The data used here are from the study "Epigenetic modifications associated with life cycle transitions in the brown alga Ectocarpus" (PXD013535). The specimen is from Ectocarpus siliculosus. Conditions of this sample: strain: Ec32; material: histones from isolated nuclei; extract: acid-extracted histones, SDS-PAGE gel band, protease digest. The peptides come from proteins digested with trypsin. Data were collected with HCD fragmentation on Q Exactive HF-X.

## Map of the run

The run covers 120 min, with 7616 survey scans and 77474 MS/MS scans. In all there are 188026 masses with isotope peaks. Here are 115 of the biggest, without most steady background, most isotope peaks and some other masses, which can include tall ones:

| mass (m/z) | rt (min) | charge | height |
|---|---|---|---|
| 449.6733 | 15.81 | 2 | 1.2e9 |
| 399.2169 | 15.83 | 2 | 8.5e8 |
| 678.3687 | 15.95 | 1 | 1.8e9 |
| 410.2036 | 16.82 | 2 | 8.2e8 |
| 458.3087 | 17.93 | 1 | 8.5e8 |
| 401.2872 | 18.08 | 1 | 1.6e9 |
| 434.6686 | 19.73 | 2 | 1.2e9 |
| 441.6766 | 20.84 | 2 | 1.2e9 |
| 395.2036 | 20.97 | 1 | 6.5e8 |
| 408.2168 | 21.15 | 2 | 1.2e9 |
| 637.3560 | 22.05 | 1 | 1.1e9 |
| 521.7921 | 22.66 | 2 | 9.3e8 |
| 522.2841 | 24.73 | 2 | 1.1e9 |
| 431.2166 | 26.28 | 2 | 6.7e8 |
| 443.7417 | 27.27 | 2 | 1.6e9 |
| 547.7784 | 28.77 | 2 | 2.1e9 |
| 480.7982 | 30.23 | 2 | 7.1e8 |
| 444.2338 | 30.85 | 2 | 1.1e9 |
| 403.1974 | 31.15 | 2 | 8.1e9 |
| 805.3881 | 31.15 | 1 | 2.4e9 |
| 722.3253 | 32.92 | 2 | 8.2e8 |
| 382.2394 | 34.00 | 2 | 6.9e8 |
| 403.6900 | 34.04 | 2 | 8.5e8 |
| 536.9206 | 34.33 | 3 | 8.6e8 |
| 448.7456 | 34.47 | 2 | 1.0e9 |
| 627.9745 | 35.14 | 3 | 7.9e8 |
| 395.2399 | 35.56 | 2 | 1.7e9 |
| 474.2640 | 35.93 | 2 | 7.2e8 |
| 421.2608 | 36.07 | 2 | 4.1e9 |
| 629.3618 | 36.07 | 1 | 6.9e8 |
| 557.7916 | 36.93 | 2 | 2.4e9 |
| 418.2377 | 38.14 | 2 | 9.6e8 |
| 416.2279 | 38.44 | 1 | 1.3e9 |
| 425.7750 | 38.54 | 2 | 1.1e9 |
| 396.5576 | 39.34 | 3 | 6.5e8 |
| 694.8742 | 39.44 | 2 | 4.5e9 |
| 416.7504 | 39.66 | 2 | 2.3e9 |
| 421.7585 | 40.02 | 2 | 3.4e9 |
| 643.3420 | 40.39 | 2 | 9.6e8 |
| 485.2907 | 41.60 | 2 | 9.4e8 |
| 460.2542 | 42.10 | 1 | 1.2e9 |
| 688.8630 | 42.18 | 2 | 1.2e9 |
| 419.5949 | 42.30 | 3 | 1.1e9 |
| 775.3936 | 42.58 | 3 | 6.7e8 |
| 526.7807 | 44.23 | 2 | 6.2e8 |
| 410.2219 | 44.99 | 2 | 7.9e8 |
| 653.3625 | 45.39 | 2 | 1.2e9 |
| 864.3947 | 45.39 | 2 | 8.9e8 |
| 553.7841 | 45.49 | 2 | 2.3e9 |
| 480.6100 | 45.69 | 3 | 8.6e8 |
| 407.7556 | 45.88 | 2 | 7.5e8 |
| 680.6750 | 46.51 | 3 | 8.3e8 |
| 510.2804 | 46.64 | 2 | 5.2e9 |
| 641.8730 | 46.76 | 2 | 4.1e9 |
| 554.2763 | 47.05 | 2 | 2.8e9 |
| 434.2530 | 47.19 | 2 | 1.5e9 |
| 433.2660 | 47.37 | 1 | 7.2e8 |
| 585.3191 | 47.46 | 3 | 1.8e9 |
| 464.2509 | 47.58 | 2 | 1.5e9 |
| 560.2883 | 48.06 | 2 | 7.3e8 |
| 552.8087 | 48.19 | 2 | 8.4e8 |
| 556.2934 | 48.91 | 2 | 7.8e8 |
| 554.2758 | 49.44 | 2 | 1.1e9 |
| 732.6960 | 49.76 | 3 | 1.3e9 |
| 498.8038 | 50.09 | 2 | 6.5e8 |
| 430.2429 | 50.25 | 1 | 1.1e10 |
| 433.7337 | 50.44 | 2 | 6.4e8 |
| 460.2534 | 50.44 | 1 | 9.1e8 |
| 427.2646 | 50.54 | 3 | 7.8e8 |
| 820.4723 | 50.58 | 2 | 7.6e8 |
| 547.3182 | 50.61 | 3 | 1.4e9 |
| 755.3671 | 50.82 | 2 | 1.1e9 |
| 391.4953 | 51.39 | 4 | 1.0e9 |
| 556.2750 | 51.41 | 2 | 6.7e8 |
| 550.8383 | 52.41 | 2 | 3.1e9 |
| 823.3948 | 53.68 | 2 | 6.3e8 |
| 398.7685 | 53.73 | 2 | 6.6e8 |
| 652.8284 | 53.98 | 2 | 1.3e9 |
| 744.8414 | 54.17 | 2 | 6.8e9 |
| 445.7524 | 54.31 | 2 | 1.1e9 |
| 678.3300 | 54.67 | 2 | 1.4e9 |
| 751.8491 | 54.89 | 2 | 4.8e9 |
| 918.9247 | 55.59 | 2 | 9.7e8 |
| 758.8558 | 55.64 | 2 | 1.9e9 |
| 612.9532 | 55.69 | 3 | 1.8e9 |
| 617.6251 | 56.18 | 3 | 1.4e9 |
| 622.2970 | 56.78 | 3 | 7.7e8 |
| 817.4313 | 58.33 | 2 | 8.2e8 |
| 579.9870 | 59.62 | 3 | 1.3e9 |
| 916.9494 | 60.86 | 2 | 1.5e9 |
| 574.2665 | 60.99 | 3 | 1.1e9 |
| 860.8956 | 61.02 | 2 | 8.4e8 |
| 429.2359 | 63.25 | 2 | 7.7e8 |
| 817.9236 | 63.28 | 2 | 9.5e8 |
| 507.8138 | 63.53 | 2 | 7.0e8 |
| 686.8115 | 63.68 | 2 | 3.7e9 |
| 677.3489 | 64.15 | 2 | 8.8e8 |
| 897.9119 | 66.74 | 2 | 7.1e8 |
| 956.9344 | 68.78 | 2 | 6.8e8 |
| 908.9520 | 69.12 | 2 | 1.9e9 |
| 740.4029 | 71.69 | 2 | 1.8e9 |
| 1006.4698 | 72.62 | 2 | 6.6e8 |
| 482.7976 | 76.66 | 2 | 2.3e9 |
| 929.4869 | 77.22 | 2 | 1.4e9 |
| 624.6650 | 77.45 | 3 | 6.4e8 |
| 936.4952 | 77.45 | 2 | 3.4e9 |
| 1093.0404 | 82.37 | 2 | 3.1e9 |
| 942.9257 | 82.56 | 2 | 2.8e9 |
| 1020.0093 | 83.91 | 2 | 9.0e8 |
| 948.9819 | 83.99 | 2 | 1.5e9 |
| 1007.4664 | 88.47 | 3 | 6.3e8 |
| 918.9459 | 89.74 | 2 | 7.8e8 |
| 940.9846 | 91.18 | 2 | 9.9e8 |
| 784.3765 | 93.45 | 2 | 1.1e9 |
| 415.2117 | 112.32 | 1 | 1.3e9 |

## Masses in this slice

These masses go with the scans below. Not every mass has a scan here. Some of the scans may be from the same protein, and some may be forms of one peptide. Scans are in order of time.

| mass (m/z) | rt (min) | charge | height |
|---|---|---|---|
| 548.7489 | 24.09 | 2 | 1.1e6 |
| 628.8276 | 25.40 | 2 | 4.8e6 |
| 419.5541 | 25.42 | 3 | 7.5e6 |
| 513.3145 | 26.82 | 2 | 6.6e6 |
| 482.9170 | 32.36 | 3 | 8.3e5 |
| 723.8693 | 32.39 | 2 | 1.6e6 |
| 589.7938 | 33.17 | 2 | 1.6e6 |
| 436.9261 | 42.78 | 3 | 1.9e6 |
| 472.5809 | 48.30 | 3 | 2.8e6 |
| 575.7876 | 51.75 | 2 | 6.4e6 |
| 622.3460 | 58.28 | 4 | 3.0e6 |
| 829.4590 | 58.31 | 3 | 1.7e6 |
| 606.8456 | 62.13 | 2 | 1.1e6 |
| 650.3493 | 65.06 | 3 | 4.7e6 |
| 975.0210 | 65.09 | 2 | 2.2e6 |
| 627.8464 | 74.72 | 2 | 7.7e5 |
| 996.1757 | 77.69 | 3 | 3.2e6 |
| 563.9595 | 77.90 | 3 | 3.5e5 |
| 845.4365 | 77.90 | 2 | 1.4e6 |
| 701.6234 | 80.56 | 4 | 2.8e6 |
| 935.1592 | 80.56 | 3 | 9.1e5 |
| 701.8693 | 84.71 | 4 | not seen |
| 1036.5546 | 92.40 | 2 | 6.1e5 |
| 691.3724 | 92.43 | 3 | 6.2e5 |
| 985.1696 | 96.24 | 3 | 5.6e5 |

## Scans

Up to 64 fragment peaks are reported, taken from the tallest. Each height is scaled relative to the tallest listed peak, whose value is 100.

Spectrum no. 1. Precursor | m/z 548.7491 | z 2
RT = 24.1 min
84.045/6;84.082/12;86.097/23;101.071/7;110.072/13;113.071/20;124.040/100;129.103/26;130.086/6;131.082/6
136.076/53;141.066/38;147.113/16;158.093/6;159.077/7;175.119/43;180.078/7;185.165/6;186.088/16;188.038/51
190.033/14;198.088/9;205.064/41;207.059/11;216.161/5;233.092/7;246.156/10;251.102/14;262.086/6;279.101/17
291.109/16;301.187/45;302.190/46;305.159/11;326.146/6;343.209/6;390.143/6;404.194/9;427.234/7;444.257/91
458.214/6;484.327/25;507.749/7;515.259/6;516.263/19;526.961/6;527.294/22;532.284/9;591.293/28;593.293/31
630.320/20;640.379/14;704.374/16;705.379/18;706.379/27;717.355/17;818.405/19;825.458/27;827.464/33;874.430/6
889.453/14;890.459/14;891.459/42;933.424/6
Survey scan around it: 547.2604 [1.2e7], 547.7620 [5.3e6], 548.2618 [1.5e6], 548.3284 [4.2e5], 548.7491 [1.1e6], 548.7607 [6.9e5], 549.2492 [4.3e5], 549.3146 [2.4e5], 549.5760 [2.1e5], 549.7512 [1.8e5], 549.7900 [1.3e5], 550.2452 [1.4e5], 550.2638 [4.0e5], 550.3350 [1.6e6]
Fragment annotation:
imm E-H2O: 84.045
imm Y: 136.076
y1-NH3: 158.093
y1: 175.119
y2: 246.156
a2: 251.102
b2: 279.101
y3: 343.209
y4-NH3: 427.234
y4: 444.257
y9-H2O++: 458.214
y6: 630.320
y7: 717.355
y8: 818.405
y9: 933.424
Peptide matches:
  YDTSGETPAR: high
From: PH domain-containing protein (Esi_0315_0008, D7FWV3)
Probable second peptide in the scan: GM(ox)GQIM(ox)PTAR (2+, m/z 547.26): b2 205.064, b3 262.086, b4 390.143, y5 591.293, y6 704.374, y8 889.453

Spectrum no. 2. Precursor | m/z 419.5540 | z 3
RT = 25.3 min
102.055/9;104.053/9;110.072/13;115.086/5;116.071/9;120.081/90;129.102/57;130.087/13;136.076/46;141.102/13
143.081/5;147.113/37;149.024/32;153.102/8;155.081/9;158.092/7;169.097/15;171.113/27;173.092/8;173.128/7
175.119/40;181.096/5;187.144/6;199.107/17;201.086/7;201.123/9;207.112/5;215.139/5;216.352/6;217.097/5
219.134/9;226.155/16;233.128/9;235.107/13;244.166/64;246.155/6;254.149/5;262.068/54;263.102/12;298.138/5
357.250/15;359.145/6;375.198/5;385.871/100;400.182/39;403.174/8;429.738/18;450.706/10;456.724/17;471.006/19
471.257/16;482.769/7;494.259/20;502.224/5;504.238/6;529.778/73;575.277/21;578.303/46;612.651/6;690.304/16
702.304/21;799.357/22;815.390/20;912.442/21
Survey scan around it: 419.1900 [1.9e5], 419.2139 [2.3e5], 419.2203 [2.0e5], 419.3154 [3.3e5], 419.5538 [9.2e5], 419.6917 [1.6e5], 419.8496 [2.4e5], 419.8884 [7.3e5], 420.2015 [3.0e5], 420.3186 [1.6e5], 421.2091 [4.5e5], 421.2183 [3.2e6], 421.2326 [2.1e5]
Fragment annotation:
imm E: 102.055
y1-H2O: 129.102
y1-NH3: 130.087
y1: 147.113
a2: 171.113
b2-H2O: 181.096
b2: 199.107
y2-H2O: 226.155
y2: 244.166
internal PAE: 298.138
y3: 357.250
y10+++: 385.871
y7++: 429.738
b8++: 450.706
y8++: 494.259
internal TRED: 502.224
y9++: 529.778
y10++: 578.303
Peptide matches:
  TPAETREDLPK: high
From: sulfate adenylyltransferase (ATS, D8LRL3)

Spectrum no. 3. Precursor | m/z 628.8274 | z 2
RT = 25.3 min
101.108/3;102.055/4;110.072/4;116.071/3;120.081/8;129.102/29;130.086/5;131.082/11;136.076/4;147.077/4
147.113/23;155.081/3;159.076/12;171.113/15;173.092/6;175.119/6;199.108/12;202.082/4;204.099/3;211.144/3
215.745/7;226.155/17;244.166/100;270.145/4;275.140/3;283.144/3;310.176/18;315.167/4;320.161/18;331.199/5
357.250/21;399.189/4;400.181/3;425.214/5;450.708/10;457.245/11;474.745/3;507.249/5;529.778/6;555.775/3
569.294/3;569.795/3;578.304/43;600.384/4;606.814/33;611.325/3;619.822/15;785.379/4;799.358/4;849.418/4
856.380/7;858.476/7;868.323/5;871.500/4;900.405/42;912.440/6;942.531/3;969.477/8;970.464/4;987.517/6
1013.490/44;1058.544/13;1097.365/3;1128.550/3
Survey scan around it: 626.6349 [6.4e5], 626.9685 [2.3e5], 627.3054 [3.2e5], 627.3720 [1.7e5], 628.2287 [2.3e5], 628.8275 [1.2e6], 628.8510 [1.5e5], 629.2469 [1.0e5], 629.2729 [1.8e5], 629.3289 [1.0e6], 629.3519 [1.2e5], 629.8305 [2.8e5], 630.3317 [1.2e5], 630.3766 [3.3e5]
The same neutral mass as scan 2, in a different charge state and at about the same time. The peaks in common include scan 2's b2, b8++, y1, y2, y3, y9++ and y10++.
Fragment annotation:
imm K: 101.108
imm E: 102.055
y1-H2O: 129.102
y1-NH3: 130.086
y1: 147.113
a2: 171.113
b2: 199.108
internal LP: 211.144
y2-H2O: 226.155
y2: 244.166
b3: 270.145
b6-NH3++: 320.161
y3: 357.250
b4: 399.189
b8++: 450.708
b9++: 507.249
y9++: 529.778
b10++: 555.775
y10-H2O++: 569.294
y10-NH3++: 569.795
y10++: 578.304
prec-H2O++: 619.822
b7: 785.379
y7: 858.476
b8: 900.405
y8: 987.517
b9: 1013.490
y9: 1058.544
Peptide matches:
  TPAETREDLPK: high
From: sulfate adenylyltransferase (ATS, D8LRL3)

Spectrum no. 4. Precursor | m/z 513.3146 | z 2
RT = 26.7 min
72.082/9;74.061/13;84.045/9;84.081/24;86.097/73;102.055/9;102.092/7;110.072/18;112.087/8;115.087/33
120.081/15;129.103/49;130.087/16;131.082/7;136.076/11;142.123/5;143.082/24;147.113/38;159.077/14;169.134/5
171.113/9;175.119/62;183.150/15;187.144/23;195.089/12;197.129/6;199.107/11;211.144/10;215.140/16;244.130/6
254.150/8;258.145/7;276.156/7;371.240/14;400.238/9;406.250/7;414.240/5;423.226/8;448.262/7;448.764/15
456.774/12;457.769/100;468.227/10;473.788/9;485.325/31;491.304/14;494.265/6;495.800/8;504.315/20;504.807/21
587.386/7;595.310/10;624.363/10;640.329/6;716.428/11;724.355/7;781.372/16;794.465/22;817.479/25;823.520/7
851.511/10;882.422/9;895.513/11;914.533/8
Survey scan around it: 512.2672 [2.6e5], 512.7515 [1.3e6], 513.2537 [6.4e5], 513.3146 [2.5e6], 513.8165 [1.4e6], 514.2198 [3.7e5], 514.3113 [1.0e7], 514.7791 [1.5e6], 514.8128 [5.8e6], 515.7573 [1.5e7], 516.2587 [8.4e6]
Fragment annotation:
imm V: 72.082
imm T: 74.061
imm L/I: 86.097
imm R-NH3: 112.087
y1: 175.119
a2: 187.144
b2-H2O: 197.129
b2: 215.140
b3-H2O: 254.150
y3: 371.240
y7++: 406.250
y8-NH3++: 448.262
y8++: 456.774
prec-H2O++: 504.315
prec-NH3++: 504.807
y5-NH3: 624.363
y7-NH3: 794.465
a8: 823.520
b8: 851.511
y8-NH3: 895.513
Peptide matches:
  LTGLNRPVR: high
From: sulfate adenylyltransferase (ATS, D8LRL3)
Probable second peptide in the scan: LPTEAQLKK (2+, m/z 514.31): y1 147.113, b2 211.144, y5 587.386, b6 640.329, y6 716.428, y7 817.479, y8 914.533

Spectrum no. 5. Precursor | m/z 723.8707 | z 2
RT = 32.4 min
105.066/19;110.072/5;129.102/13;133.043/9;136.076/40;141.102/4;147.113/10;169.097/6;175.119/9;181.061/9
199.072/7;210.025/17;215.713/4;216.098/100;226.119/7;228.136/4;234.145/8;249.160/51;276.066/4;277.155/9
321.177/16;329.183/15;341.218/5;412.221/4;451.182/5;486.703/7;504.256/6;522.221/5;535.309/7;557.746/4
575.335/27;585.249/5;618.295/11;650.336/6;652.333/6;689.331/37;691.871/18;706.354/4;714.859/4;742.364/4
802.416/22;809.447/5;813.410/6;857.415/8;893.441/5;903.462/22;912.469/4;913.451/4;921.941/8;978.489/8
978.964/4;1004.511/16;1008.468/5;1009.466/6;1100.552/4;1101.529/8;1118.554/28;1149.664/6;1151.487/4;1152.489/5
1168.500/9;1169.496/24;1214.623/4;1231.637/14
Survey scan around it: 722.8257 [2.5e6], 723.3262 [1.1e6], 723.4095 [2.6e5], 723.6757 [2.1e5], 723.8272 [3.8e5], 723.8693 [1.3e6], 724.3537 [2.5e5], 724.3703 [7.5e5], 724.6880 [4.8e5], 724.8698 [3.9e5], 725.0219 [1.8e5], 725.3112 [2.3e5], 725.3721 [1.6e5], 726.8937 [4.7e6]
Fragment annotation:
y1: 175.119
b2-NH3: 199.072
b2: 216.098
internal IN: 228.136
b3: 329.183
y4: 504.256
y5: 618.295
y6: 689.331
prec-H2O++: 714.859
y7: 802.416
y8: 903.462
y9: 1004.511
y10-H2O: 1100.552
y10-NH3: 1101.529
y10: 1118.554
y11: 1231.637
Peptide matches:
  SQINTTIANTNNR: high
From: Soluble NSF Attachment Protein (SNAP) Receptor (SNARE) (SNR11, D7G5P2)

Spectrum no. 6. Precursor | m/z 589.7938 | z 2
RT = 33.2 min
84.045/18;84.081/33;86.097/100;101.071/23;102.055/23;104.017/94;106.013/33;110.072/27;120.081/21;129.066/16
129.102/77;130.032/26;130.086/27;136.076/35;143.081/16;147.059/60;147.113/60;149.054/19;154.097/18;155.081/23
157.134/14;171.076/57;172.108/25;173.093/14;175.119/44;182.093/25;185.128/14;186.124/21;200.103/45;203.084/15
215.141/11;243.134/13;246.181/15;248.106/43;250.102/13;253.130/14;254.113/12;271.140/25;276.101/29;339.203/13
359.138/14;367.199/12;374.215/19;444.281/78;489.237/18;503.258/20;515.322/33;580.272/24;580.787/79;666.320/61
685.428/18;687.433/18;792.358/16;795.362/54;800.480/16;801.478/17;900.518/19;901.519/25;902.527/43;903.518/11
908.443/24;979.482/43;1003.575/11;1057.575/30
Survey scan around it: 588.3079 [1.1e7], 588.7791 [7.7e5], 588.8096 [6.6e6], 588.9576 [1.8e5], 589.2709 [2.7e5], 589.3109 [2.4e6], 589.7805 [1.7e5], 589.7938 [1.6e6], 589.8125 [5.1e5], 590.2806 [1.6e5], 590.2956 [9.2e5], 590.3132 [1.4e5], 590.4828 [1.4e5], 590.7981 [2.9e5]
Fragment annotation:
imm E-H2O: 84.045
imm L/I: 86.097
a1: 101.071
imm E: 102.055
imm Y: 136.076
a2: 172.108
y1: 175.119
b2-H2O: 182.093
b2: 200.103
b3-H2O: 253.130
b3-NH3: 254.113
b3: 271.140
b4-NH3: 367.199
y3: 374.215
y4: 503.258
prec-H2O++: 580.787
y5: 666.320
y6: 795.362
y7: 908.443
y8: 979.482
Peptide matches:
  QAALEYEAQR: high
From: enoyl-CoA hydratase (Esi_0194_0050, D7FPP1)

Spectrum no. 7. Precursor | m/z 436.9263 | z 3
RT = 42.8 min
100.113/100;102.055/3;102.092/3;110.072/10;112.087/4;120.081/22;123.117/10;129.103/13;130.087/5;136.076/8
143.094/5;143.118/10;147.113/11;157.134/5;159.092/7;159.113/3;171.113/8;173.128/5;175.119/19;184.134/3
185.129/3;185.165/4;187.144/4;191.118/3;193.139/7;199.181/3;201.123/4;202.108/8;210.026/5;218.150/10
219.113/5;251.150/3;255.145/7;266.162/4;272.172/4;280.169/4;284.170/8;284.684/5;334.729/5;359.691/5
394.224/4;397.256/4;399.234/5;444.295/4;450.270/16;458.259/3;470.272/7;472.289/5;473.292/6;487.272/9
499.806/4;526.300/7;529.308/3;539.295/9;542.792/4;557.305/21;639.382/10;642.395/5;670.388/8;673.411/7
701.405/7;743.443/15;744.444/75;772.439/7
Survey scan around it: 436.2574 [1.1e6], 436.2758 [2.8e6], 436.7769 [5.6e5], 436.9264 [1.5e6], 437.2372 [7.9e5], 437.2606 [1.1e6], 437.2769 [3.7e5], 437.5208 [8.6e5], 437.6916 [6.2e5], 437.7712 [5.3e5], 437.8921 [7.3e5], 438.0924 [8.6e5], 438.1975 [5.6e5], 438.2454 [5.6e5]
Fragment annotation:
imm E: 102.055
imm H: 110.072
imm R-NH3: 112.087
y1-H2O: 129.103
y1-NH3: 130.087
y1: 147.113
b3-H2O++: 191.118
y2-H2O: 266.162
y2: 284.170
y3: 397.256
b3: 399.234
b4: 470.272
y4: 526.300
a5: 529.308
b5-H2O: 539.295
b5: 557.305
y5: 639.382
a6: 642.395
b6: 670.388
Peptide matches:
  RLEASILELHK: high
From: Soluble NSF Attachment Protein (SNAP) Receptor (SNARE) (SNR11, D7G5P2)

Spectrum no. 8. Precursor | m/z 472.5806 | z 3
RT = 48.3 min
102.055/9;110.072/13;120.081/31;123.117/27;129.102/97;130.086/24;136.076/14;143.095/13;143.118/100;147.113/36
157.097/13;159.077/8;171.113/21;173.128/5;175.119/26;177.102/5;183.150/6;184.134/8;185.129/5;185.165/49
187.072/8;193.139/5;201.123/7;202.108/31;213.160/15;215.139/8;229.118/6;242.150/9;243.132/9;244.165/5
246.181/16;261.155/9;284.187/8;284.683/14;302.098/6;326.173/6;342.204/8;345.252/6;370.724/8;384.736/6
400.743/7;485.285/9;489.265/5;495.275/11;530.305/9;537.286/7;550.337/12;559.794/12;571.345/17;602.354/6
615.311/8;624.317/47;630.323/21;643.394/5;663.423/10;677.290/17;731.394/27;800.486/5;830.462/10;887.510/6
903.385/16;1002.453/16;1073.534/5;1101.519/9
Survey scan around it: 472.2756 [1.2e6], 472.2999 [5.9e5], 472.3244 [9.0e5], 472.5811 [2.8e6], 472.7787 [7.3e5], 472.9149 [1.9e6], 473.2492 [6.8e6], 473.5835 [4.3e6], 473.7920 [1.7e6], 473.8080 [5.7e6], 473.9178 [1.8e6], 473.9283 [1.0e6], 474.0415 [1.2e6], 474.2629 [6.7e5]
Fragment annotation:
imm E: 102.055
imm H: 110.072
a2: 129.102
imm Y: 136.076
b2: 157.097
y1: 175.119
internal GED: 302.098
y6++: 400.743
y9++: 537.286
y4: 550.337
y11++: 630.323
y5: 663.423
y7: 887.510
Peptide matches:
  GVGEDASHIYLVR: high
From: PH domain-containing protein (Esi_0315_0008, D7FWV3)

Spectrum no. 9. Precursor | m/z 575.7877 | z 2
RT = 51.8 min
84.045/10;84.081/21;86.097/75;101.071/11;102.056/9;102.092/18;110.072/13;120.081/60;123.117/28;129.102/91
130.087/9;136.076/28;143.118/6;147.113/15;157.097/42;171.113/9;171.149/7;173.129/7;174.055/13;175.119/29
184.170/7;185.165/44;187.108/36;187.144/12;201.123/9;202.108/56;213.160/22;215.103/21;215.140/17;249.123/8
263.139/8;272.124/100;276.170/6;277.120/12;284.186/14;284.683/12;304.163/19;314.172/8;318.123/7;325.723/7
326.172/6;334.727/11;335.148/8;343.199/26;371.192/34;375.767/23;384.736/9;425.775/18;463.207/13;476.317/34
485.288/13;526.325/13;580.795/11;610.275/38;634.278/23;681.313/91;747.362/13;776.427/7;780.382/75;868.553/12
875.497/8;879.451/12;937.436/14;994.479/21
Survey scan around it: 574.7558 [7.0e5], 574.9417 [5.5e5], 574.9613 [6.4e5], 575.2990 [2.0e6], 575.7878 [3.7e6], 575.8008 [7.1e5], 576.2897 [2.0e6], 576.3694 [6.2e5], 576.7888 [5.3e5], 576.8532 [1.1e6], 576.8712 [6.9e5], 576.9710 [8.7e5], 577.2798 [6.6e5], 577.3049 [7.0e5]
Fragment annotation:
imm Q-NH3: 84.045
imm Q: 101.071
imm F: 120.081
a2: 129.102
internal VA-CO: 143.118
b2: 157.097
internal VA: 171.113
y1: 175.119
internal VD-CO: 187.108
internal VD: 215.103
b3: 272.124
internal VDV: 314.172
y2-NH3: 318.123
y2: 335.148
a4: 343.199
b4: 371.192
y3: 463.207
y4: 610.275
y5: 681.313
y6: 780.382
y7: 879.451
y8: 994.479
Peptide matches:
  GVDVVAFQC(cam)R: high
From: sulfate adenylyltransferase (ATS, D8LRL3)

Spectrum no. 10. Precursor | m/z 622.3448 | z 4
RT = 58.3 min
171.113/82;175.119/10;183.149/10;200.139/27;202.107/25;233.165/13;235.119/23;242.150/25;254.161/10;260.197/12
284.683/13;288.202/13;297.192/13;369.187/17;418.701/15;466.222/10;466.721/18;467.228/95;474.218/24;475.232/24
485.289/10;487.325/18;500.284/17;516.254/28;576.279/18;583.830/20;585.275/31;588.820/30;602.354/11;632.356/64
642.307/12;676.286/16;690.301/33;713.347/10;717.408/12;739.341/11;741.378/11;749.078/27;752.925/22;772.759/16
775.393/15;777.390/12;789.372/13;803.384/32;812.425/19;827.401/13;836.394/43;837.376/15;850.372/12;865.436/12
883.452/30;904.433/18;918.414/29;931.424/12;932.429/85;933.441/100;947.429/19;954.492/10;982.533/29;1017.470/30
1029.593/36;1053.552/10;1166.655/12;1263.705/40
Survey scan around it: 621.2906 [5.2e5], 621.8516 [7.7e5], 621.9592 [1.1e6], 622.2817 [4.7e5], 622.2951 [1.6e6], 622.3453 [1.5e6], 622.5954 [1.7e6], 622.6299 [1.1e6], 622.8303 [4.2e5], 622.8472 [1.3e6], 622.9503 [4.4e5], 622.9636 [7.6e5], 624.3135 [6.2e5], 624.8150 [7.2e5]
Fragment annotation:
b2: 171.113
b3: 242.150
y2: 260.197
internal PAK: 297.192
internal KEDT: 474.218
y4: 487.325
y11++: 583.830
y5: 602.354
y12++: 632.356
internal PAKEDT: 642.307
y14++: 717.408
y22+++: 749.078
y15++: 752.925
y23+++: 772.759
b9-H2O: 865.436
b9: 883.452
y10: 1029.593
b11: 1053.552
y11: 1166.655
y12: 1263.705
Peptide matches:
  VAAPAKEDTVAAVPHGGTLVDLNLK: fairly high
From: sulfate adenylyltransferase (ATS, D8LRL3)

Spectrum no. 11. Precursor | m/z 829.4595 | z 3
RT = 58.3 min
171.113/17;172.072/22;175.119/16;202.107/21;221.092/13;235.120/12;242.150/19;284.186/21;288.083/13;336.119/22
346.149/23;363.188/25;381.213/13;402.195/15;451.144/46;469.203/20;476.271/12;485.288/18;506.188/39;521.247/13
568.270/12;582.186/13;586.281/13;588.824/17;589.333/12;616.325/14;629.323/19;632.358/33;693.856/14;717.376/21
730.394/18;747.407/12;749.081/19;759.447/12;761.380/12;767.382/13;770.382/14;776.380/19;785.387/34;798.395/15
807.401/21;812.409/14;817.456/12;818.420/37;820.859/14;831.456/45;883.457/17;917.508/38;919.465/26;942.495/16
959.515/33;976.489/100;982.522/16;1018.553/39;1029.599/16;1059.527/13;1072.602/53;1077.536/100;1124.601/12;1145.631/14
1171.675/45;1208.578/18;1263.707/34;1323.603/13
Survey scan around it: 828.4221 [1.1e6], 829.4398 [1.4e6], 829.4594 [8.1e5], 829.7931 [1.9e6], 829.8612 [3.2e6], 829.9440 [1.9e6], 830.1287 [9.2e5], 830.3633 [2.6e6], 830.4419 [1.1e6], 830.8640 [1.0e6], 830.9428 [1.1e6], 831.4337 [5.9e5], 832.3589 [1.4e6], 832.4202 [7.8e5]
The same neutral mass as scan 10, in a different charge state and at about the same time. The peaks in common include scan 10's b2, b3, b9, y10, y12, y12++ and y22+++.
Fragment annotation:
b2: 171.113
b3: 242.150
y12++: 632.358
y22+++: 749.081
b9: 883.457
b10: 982.522
y10: 1029.599
b12: 1124.601
y12: 1263.707
Peptide matches:
  VAAPAKEDTVAAVPHGGTLVDLNLK: fairly high
From: sulfate adenylyltransferase (ATS, D8LRL3)

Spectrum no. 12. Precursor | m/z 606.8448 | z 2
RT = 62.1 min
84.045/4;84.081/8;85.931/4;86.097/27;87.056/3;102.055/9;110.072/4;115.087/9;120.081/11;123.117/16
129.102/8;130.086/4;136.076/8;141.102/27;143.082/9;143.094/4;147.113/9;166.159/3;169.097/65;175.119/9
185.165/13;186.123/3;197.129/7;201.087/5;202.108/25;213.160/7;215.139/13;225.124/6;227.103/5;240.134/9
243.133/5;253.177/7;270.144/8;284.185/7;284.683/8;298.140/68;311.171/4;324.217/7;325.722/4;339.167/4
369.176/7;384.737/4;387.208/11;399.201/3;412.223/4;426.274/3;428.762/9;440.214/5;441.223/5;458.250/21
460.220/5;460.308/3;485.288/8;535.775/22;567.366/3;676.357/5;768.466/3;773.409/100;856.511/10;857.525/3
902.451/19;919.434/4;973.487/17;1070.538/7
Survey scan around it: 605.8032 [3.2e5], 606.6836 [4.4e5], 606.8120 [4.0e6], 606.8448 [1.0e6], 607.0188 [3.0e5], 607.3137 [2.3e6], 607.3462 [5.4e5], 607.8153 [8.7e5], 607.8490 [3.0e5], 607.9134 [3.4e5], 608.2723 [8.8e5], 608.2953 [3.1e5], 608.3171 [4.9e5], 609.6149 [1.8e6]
Fragment annotation:
imm E-H2O: 84.045
imm K-NH3: 84.081
imm L/I: 86.097
imm N: 87.056
a1: 102.055
y1-H2O: 129.102
y1-NH3: 130.086
y1: 147.113
a2: 215.139
b2-H2O: 225.124
b2: 243.133
b3-H2O: 339.167
y8++: 428.762
y4: 460.308
y8: 856.511
Peptide matches:
  ELNPEAVSLIK: fairly high
From: enoyl-CoA hydratase (Esi_0194_0050, D7FPP1)
Probable second peptide in the scan: AAPAEPAFPWR (2+, m/z 606.81): b2 143.082, y1 175.119, b3 240.134, b4 311.171, b5 440.214, y3 458.250, y5 676.357, y6 773.409, y7 902.451, y8 973.487, y9 1070.538

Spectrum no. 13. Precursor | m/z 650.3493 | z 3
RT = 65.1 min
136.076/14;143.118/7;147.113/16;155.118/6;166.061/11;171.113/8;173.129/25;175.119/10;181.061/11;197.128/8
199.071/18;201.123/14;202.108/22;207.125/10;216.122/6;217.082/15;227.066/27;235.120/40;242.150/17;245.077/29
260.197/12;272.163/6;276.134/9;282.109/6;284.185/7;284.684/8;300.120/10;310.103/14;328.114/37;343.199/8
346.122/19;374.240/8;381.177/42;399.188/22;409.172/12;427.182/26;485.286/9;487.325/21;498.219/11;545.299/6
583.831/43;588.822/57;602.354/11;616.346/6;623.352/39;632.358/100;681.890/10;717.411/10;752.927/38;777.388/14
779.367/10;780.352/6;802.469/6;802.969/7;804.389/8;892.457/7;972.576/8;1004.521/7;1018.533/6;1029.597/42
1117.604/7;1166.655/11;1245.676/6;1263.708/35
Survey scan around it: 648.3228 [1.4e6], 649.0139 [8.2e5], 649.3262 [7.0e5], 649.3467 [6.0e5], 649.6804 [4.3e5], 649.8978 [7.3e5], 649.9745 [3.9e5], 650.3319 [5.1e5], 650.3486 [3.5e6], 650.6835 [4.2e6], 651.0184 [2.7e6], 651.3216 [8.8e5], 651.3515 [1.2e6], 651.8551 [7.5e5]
Relative to scan 10, this peptide measures about 537.32 Da lighter. The peaks in common include scan 10's y5, y10, y11, y11++, y12, y12++, y14++ and y15++. Shifted by that mass: scan 10's b9 to 346.122 (b3 here).
Fragment annotation:
internal VA-CO: 143.118
y1: 147.113
internal VA: 171.113
internal TV-CO: 173.129
internal VP: 197.128
internal TV: 201.123
internal PH-CO: 207.125
a2: 217.082
b2-H2O: 227.066
internal PH: 235.120
internal VAA: 242.150
b2: 245.077
y2: 260.197
internal TVA: 272.163
b3-H2O: 328.114
internal TVAA: 343.199
b3: 346.122
y3: 374.240
b4-H2O: 427.182
y4: 487.325
b5-H2O: 498.219
y11++: 583.831
y5: 602.354
y12-H2O++: 623.352
y12++: 632.358
y13++: 681.890
y14++: 717.411
y15++: 752.927
y16++: 802.469
y16++ 13C: 802.969
y9: 972.576
y10: 1029.597
y11: 1166.655
y12: 1263.708
Peptide matches:
  EDTVAAVPHGGTLVDLNLK: high
From: sulfate adenylyltransferase (ATS, D8LRL3)

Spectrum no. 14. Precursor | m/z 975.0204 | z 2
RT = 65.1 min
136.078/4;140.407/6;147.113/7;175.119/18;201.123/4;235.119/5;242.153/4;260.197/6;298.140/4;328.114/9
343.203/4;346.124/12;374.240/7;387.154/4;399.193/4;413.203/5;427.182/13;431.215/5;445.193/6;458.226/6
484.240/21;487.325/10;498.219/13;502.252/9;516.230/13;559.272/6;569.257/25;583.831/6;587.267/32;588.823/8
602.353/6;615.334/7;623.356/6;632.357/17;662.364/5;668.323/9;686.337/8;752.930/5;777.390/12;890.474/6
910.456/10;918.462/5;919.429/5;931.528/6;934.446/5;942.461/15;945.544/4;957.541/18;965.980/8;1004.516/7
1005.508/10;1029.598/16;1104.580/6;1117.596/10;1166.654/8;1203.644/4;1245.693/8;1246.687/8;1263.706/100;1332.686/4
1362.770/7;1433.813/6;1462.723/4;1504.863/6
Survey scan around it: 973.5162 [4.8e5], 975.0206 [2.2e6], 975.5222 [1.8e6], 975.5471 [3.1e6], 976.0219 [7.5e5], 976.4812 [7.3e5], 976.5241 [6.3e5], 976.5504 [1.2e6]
Same neutral mass as scan 13, in a different charge state and at about the same time. Shared peaks include that scan's y4, y5, y10, y11, y11++, y12, y12++ and y15++.
Fragment annotation:
y1: 147.113
internal TV: 201.123
internal PH: 235.119
y2: 260.197
b3-H2O: 328.114
b3: 346.124
y3: 374.240
b4-H2O: 427.182
b4: 445.193
y4: 487.325
b5-H2O: 498.219
b5: 516.230
b12-H2O++: 559.272
b6-H2O: 569.257
y11++: 583.831
b6: 587.267
y5: 602.353
y12-H2O++: 623.356
y12++: 632.357
b7-H2O: 668.323
b7: 686.337
y15++: 752.930
y10: 1029.598
y11: 1166.654
y12-H2O: 1245.693
y12-NH3: 1246.687
y12: 1263.706
y13: 1362.770
y14: 1433.813
b15: 1462.723
y15: 1504.863
Peptide matches:
  EDTVAAVPHGGTLVDLNLK: high
From: sulfate adenylyltransferase (ATS, D8LRL3)

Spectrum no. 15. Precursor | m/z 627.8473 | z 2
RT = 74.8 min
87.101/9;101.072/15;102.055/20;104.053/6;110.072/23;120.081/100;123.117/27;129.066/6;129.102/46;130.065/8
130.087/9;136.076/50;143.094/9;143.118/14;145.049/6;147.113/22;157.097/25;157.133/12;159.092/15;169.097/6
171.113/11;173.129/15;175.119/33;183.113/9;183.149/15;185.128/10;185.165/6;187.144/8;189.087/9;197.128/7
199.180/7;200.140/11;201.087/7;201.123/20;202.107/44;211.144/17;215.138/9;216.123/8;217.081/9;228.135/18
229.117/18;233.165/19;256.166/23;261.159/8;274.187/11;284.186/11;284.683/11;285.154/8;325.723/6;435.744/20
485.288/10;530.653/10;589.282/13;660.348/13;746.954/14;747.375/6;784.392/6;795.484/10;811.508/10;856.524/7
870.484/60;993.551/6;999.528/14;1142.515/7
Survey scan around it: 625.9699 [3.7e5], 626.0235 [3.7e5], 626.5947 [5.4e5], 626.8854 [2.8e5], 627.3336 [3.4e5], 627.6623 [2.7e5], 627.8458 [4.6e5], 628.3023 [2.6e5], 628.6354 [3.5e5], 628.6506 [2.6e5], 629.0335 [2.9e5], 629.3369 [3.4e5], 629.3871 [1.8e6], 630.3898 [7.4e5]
Fragment annotation:
imm E: 102.055
a2: 129.102
b2: 157.097
imm W: 159.092
y1: 175.119
b3: 256.166
y7++: 435.744
y5: 660.348
y7: 870.484
y8: 999.528
Peptide matches:
  GVVEPIGEWLR: high
From: PH domain-containing protein (Esi_0315_0008, D7FWV3)

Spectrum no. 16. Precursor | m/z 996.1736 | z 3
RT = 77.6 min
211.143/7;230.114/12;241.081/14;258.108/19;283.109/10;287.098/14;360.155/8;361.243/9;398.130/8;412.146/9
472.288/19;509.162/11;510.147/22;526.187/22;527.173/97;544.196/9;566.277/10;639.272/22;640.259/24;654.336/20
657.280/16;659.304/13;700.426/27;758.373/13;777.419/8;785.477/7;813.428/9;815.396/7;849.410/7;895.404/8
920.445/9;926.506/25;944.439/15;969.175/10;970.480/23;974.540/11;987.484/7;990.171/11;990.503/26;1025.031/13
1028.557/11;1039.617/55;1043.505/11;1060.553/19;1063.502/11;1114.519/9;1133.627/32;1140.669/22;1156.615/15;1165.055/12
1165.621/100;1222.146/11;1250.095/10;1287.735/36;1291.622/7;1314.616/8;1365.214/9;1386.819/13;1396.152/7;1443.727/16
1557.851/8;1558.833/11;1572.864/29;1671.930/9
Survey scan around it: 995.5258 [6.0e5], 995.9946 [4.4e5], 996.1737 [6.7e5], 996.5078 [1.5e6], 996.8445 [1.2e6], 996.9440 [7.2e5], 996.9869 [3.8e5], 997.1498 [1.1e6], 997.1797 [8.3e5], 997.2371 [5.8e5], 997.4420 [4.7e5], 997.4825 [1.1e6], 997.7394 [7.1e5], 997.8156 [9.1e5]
Fragment annotation:
internal LP: 211.143
a2: 230.114
b2-NH3: 241.081
b2: 258.108
internal GND: 287.098
y3: 361.243
b4-NH3: 412.146
b5-H2O: 526.187
b5-NH3: 527.173
b5: 544.196
b6-H2O: 639.272
b6-NH3: 640.259
b6: 657.280
internal PIATM(ox)E: 659.304
y6: 700.426
b8-H2O: 849.410
b9-H2O: 920.445
prec-H2O+++: 990.171
prec-NH3+++: 990.503
y18++: 1025.031
y19-CH4SO++: 1028.557
y9: 1039.617
y19++: 1060.553
y21-CH4SO++: 1133.627
y10: 1140.669
y21-H2O++: 1156.615
y21++: 1165.621
y22++: 1222.146
y11: 1287.735
y25++: 1365.214
y12: 1386.819
y14: 1572.864
y15: 1671.930
Peptide matches:
  QEGNDLPIATM(ox)EVGEVFTPNKPLETLK: high
From: sulfate adenylyltransferase (ATS, D8LRL3)

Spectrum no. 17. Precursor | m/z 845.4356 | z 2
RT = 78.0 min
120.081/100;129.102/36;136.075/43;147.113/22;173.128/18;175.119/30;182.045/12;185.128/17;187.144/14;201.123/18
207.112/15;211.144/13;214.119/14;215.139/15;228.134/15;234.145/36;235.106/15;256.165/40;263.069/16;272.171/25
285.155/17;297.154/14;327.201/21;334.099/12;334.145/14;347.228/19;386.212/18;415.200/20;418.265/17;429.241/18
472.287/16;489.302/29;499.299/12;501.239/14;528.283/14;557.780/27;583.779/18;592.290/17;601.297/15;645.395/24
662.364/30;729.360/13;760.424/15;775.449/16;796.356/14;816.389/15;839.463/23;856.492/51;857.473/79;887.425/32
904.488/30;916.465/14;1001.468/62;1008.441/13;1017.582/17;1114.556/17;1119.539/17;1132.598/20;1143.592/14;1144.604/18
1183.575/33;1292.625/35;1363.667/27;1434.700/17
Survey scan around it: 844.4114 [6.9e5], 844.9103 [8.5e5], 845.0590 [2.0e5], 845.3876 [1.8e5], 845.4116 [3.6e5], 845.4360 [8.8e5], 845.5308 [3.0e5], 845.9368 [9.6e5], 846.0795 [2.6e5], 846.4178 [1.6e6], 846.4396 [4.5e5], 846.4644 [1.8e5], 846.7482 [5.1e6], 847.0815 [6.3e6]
Fragment annotation:
imm Y: 136.075
y1: 175.119
b3: 256.165
y2: 272.171
b4: 327.201
y3: 386.212
y4: 499.299
y5: 662.364
y6: 775.449
y7: 904.488
y8: 1017.582
y9: 1132.598
y10: 1292.625
y11: 1363.667
y12: 1434.700
Peptide matches:
  AAIAAC(cam)DIEIYLNPR: high
From: sulfate adenylyltransferase (ATS, D8LRL3)

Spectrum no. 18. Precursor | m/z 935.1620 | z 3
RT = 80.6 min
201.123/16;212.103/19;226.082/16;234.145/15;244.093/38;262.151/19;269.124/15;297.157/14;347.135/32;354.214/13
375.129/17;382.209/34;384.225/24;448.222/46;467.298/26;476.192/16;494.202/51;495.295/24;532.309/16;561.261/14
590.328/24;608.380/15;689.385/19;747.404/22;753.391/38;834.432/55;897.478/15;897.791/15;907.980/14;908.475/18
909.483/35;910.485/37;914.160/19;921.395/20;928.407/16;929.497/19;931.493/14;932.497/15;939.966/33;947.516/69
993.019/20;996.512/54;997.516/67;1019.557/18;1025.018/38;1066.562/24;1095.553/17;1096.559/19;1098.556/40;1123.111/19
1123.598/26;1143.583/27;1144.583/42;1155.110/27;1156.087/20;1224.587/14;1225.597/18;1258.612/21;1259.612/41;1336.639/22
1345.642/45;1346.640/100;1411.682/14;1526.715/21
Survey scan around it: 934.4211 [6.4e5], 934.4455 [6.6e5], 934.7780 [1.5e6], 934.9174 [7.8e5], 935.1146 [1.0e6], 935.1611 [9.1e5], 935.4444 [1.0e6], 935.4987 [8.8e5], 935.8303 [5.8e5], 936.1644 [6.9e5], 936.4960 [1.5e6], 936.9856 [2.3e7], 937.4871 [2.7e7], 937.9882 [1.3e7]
Fragment annotation:
a4: 354.214
b4: 382.209
y4-CH4SO: 384.225
y4: 448.222
a5: 467.298
b5: 495.295
b6: 608.380
prec-NH3+++: 929.497
y16++: 939.966
y18-CH4SO++: 993.019
y17++: 996.512
y18++: 1025.018
y19-CH4SO++: 1066.562
y19++: 1098.556
y20++: 1155.110
Peptide matches:
  LPNGLLFGLPVVYDTDREDLKPGM(ox)K: fairly high
From: sulfate adenylyltransferase (ATS, D8LRL3)

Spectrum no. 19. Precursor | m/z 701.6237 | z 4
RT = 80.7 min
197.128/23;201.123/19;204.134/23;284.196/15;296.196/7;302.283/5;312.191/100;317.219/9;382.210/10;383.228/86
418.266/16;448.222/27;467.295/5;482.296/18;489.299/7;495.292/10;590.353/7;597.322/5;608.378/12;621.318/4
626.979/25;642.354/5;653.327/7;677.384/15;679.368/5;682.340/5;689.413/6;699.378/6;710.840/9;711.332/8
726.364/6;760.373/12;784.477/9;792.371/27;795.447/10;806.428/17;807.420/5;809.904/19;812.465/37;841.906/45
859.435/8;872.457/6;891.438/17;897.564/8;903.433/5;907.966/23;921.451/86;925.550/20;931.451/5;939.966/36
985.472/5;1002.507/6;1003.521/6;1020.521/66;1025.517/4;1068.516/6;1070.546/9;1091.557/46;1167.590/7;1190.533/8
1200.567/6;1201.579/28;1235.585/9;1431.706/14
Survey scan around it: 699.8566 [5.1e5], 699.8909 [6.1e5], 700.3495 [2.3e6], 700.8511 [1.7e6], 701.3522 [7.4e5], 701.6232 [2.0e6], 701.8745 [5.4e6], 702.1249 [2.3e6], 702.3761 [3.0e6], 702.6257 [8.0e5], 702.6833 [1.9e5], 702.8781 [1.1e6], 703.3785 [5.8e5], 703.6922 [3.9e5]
Same neutral mass as scan 18, in a different charge state and at about the same time. Shared peaks include scan 18's b4, b5, b6, y4 and y16++.
Fragment annotation:
internal GLL: 284.196
internal PVV: 296.196
b4: 382.210
y4: 448.222
a5: 467.295
b5: 495.292
b6: 608.378
y16+++: 626.979
y11++: 653.327
y12++: 710.840
y13-CH4SO++: 760.373
a8: 784.477
y13++: 792.371
y14-CH4SO++: 809.904
b8: 812.465
y14++: 841.906
y15-CH4SO++: 859.435
y15++: 891.438
y16-CH4SO++: 907.966
b9: 925.550
y16-NH3++: 931.451
y16++: 939.966
Peptide matches:
  LPNGLLFGLPVVYDTDREDLKPGM(ox)K: high
From: sulfate adenylyltransferase (ATS, D8LRL3)

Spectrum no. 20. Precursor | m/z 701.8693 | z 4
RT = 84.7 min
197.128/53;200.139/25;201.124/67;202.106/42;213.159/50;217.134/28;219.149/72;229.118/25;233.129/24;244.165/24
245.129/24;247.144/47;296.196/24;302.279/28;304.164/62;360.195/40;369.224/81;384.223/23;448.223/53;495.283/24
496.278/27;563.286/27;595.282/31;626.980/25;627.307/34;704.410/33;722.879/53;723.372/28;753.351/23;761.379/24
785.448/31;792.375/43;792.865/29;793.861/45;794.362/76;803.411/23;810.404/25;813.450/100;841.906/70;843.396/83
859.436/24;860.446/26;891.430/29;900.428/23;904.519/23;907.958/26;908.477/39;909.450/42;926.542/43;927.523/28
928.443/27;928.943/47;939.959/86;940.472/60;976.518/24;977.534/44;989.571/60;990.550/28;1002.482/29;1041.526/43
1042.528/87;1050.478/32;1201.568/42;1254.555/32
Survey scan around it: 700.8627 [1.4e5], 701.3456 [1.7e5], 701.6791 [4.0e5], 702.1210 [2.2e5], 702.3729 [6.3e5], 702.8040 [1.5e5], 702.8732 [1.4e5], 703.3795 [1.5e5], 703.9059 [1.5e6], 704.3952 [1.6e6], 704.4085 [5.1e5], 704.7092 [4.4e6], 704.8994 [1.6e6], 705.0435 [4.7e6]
Fragment annotation:
y4-CH4SO: 384.223
y4: 448.223
b5: 496.278
y16+++: 626.980
y13++: 792.375
b8: 813.450
y14++: 841.906
y15-CH4SO++: 859.436
y15++: 891.430
b9: 926.542
y16++: 939.959
Peptide matches:
  LPN(deam)GLLFGLPVVYDTDREDLKPGM(ox)K: low
  LPN(deam)GLLFGLPVVYDTDREDLKP(ox)GMK: low
The doubt is over which residue is modified.
From: sulfate adenylyltransferase (ATS, D8LRL3)

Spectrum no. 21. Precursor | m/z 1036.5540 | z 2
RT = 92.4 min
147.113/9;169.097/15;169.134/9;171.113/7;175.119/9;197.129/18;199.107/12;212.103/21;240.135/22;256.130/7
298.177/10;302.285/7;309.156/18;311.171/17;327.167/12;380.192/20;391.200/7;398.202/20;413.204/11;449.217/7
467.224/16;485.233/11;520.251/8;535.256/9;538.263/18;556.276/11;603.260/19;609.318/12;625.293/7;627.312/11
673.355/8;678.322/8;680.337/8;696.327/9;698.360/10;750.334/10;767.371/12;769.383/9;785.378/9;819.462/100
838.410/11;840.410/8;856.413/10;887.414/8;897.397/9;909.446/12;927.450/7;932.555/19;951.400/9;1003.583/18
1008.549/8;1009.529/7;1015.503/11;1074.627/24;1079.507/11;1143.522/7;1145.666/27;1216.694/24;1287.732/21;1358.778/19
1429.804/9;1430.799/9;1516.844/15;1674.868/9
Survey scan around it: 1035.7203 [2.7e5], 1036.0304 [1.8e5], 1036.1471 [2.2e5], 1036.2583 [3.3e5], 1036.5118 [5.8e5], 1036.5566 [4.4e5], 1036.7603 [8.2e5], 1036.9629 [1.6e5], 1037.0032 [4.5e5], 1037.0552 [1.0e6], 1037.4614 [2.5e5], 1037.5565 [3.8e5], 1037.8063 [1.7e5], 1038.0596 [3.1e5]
Fragment annotation:
y1: 147.113
internal AP: 169.097
internal APA: 240.135
b3: 256.130
internal PLS: 298.177
b4-H2O: 309.156
internal APAA: 311.171
b4: 327.167
b5-H2O: 380.192
b5: 398.202
internal PLSD: 413.204
b6-H2O: 467.224
b6: 485.233
b7-H2O: 538.263
b7: 556.276
y5: 609.318
b8-H2O: 625.293
internal PLSDLF: 673.355
b9-H2O: 696.327
b10-H2O: 767.371
b10: 785.378
y7: 819.462
b11-H2O: 838.410
b11: 856.413
b12-H2O: 909.446
b12: 927.450
y8: 932.555
y9: 1003.583
y10: 1074.627
y11: 1145.666
y12: 1216.694
y13: 1287.732
y14: 1358.778
y15: 1429.804
y15 13C: 1430.799
y16: 1516.844
Peptide matches:
  SAPAASASAAAAAAAIPLSDLFK: high
From: PH domain-containing protein (Esi_0315_0008, D7FWV3)

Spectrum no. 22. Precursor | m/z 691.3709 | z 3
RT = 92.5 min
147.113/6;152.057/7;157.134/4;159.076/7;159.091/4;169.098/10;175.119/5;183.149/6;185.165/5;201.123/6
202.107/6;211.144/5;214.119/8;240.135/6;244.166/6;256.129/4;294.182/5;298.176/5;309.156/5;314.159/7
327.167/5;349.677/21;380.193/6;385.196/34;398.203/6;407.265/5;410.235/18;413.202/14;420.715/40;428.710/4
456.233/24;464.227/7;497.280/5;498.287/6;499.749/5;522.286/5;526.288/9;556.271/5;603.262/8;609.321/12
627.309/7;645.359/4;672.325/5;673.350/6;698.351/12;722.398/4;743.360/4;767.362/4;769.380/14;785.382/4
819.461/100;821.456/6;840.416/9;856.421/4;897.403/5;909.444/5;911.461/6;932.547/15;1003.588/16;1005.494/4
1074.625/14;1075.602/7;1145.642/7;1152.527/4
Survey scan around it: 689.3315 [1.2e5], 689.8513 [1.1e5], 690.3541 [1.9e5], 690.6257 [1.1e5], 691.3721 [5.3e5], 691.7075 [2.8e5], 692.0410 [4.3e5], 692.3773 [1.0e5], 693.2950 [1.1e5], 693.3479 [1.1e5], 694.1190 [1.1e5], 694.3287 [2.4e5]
Same neutral mass as scan 21, at another charge and at about the same time. Recurring here: that scan's b11, y1, y5, y7, y8, y9, y10 and y11.
Fragment annotation:
y1: 147.113
b2: 159.076
internal AP: 169.098
internal IP-CO: 183.149
internal LS: 201.123
internal IP: 211.144
internal AAA: 214.119
internal APA: 240.135
b3: 256.129
y2: 294.182
internal PLS: 298.176
b4-H2O: 309.156
b4: 327.167
b5-H2O: 380.193
b5: 398.203
y3: 407.265
y7++: 410.235
internal PLSD: 413.202
y4: 522.286
internal PLSDL: 526.288
b7: 556.271
y5: 609.321
y6: 722.398
b10-H2O: 767.362
b10: 785.382
y7: 819.461
b11: 856.421
b12-H2O: 909.444
y8: 932.547
y9: 1003.588
y10: 1074.625
y11: 1145.642
Peptide matches:
  SAPAASASAAAAAAAIPLSDLFK: high
From: PH domain-containing protein (Esi_0315_0008, D7FWV3)

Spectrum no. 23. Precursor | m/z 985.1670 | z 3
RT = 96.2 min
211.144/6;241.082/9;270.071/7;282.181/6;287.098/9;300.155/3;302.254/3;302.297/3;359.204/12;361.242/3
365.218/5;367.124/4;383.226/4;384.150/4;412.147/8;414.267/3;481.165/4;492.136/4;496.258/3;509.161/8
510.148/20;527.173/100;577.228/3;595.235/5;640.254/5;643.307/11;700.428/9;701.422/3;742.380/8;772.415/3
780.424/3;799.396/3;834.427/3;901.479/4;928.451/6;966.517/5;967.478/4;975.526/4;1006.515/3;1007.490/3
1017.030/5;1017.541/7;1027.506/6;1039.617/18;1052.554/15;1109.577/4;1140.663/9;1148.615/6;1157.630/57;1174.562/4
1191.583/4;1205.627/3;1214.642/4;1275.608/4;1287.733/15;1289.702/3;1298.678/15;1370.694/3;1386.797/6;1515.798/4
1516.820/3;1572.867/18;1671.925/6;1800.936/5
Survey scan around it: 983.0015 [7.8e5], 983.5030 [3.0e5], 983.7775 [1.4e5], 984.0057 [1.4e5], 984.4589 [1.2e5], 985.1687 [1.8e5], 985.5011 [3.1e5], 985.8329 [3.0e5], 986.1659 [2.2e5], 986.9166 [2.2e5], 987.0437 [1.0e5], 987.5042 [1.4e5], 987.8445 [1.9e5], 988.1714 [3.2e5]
Relative to scan 16, the neutral mass is about 33.02 Da lighter. Shared peaks include that scan's y3, y6, y9, y10, y11, y12, y14 and y15.
Fragment annotation:
internal LP: 211.144
b2: 241.082
internal PIA: 282.181
internal GND: 287.098
y3: 361.242
internal PIAT: 383.226
a4: 384.150
b4: 412.147
b5-H2O: 509.161
b5-NH3: 510.148
b5: 527.173
b6: 640.254
y6: 700.428
y17++: 966.517
y18++: 1017.030
y9: 1039.617
y19++: 1052.554
y10: 1140.663
y21-H2O++: 1148.615
y21++: 1157.630
y11: 1287.733
y12: 1386.797
y14: 1572.867
y15: 1671.925
Peptide matches:
  (pyro)-QEGNDLPIATMEVGEVFTPNKPLETLK: high
From: sulfate adenylyltransferase (ATS, D8LRL3)

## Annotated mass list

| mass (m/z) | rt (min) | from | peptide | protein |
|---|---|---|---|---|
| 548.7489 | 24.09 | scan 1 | YDTSGETPAR | PH domain-containing protein (D7FWV3) |
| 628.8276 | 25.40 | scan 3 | TPAETREDLPK | ATS |
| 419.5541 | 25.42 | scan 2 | TPAETREDLPK | ATS |
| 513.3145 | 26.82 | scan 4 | LTGLNRPVR | ATS |
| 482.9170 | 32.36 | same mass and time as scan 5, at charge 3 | SQINTTIANTNNR | SNR11 |
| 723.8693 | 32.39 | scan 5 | SQINTTIANTNNR | SNR11 |
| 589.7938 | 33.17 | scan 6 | QAALEYEAQR | enoyl-CoA hydratase (D7FPP1) |
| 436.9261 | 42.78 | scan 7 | RLEASILELHK | SNR11 |
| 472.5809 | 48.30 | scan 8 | GVGEDASHIYLVR | PH domain-containing protein (D7FWV3) |
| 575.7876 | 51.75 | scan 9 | GVDVVAFQC(cam)R | ATS |
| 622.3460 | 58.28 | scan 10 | VAAPAKEDTVAAVPHGGTLVDLNLK | ATS |
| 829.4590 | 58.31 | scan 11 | VAAPAKEDTVAAVPHGGTLVDLNLK | ATS |
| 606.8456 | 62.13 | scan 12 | ELNPEAVSLIK | enoyl-CoA hydratase (D7FPP1) |
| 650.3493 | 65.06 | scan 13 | EDTVAAVPHGGTLVDLNLK | ATS |
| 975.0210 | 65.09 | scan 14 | EDTVAAVPHGGTLVDLNLK | ATS |
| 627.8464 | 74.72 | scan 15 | GVVEPIGEWLR | PH domain-containing protein (D7FWV3) |
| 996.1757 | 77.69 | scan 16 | QEGNDLPIATM(ox)EVGEVFTPNKPLETLK | ATS |
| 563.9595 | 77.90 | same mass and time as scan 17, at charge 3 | AAIAAC(cam)DIEIYLNPR | ATS |
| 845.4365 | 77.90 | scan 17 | AAIAAC(cam)DIEIYLNPR | ATS |
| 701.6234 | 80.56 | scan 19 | LPNGLLFGLPVVYDTDREDLKPGM(ox)K | ATS |
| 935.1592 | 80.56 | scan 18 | LPNGLLFGLPVVYDTDREDLKPGM(ox)K | ATS |
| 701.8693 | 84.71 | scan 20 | LPN(deam)GLLFGLPVVYDTDREDLKPGM(ox)K (site uncertain) | ATS |
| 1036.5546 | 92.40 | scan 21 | SAPAASASAAAAAAAIPLSDLFK | PH domain-containing protein (D7FWV3) |
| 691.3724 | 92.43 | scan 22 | SAPAASASAAAAAAAIPLSDLFK | PH domain-containing protein (D7FWV3) |
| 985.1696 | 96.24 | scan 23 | (pyro)-QEGNDLPIATMEVGEVFTPNKPLETLK | ATS |

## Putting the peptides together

- Scans 1, 8, 15, 21 and 22: 4 peptides of PH domain-containing protein (Esi_0315_0008, D7FWV3). These scans cover residues 68-80, 112-122, 833-855 and 865-874 of its 1222 residues.
- Scans 2, 3, 4, 9, 10, 11, 13, 14, 16, 17, 18, 19, 20 and 23: 8 peptides of sulfate adenylyltransferase (ATS, D8LRL3). These scans cover residues 59-83, 90-104, 138-162, 167-193, 221-229 and 235-255 of its 449 residues.
- Scans 5 and 7: 2 peptides of Soluble NSF Attachment Protein (SNAP) Receptor (SNARE) (SNR11, D7G5P2). These scans cover residues 90-102 and 227-237 of its 311 residues.
- Scans 6 and 12: 2 peptides of enoyl-CoA hydratase (Esi_0194_0050, D7FPP1). These scans cover residues 283-292 and 623-633 of its 739 residues.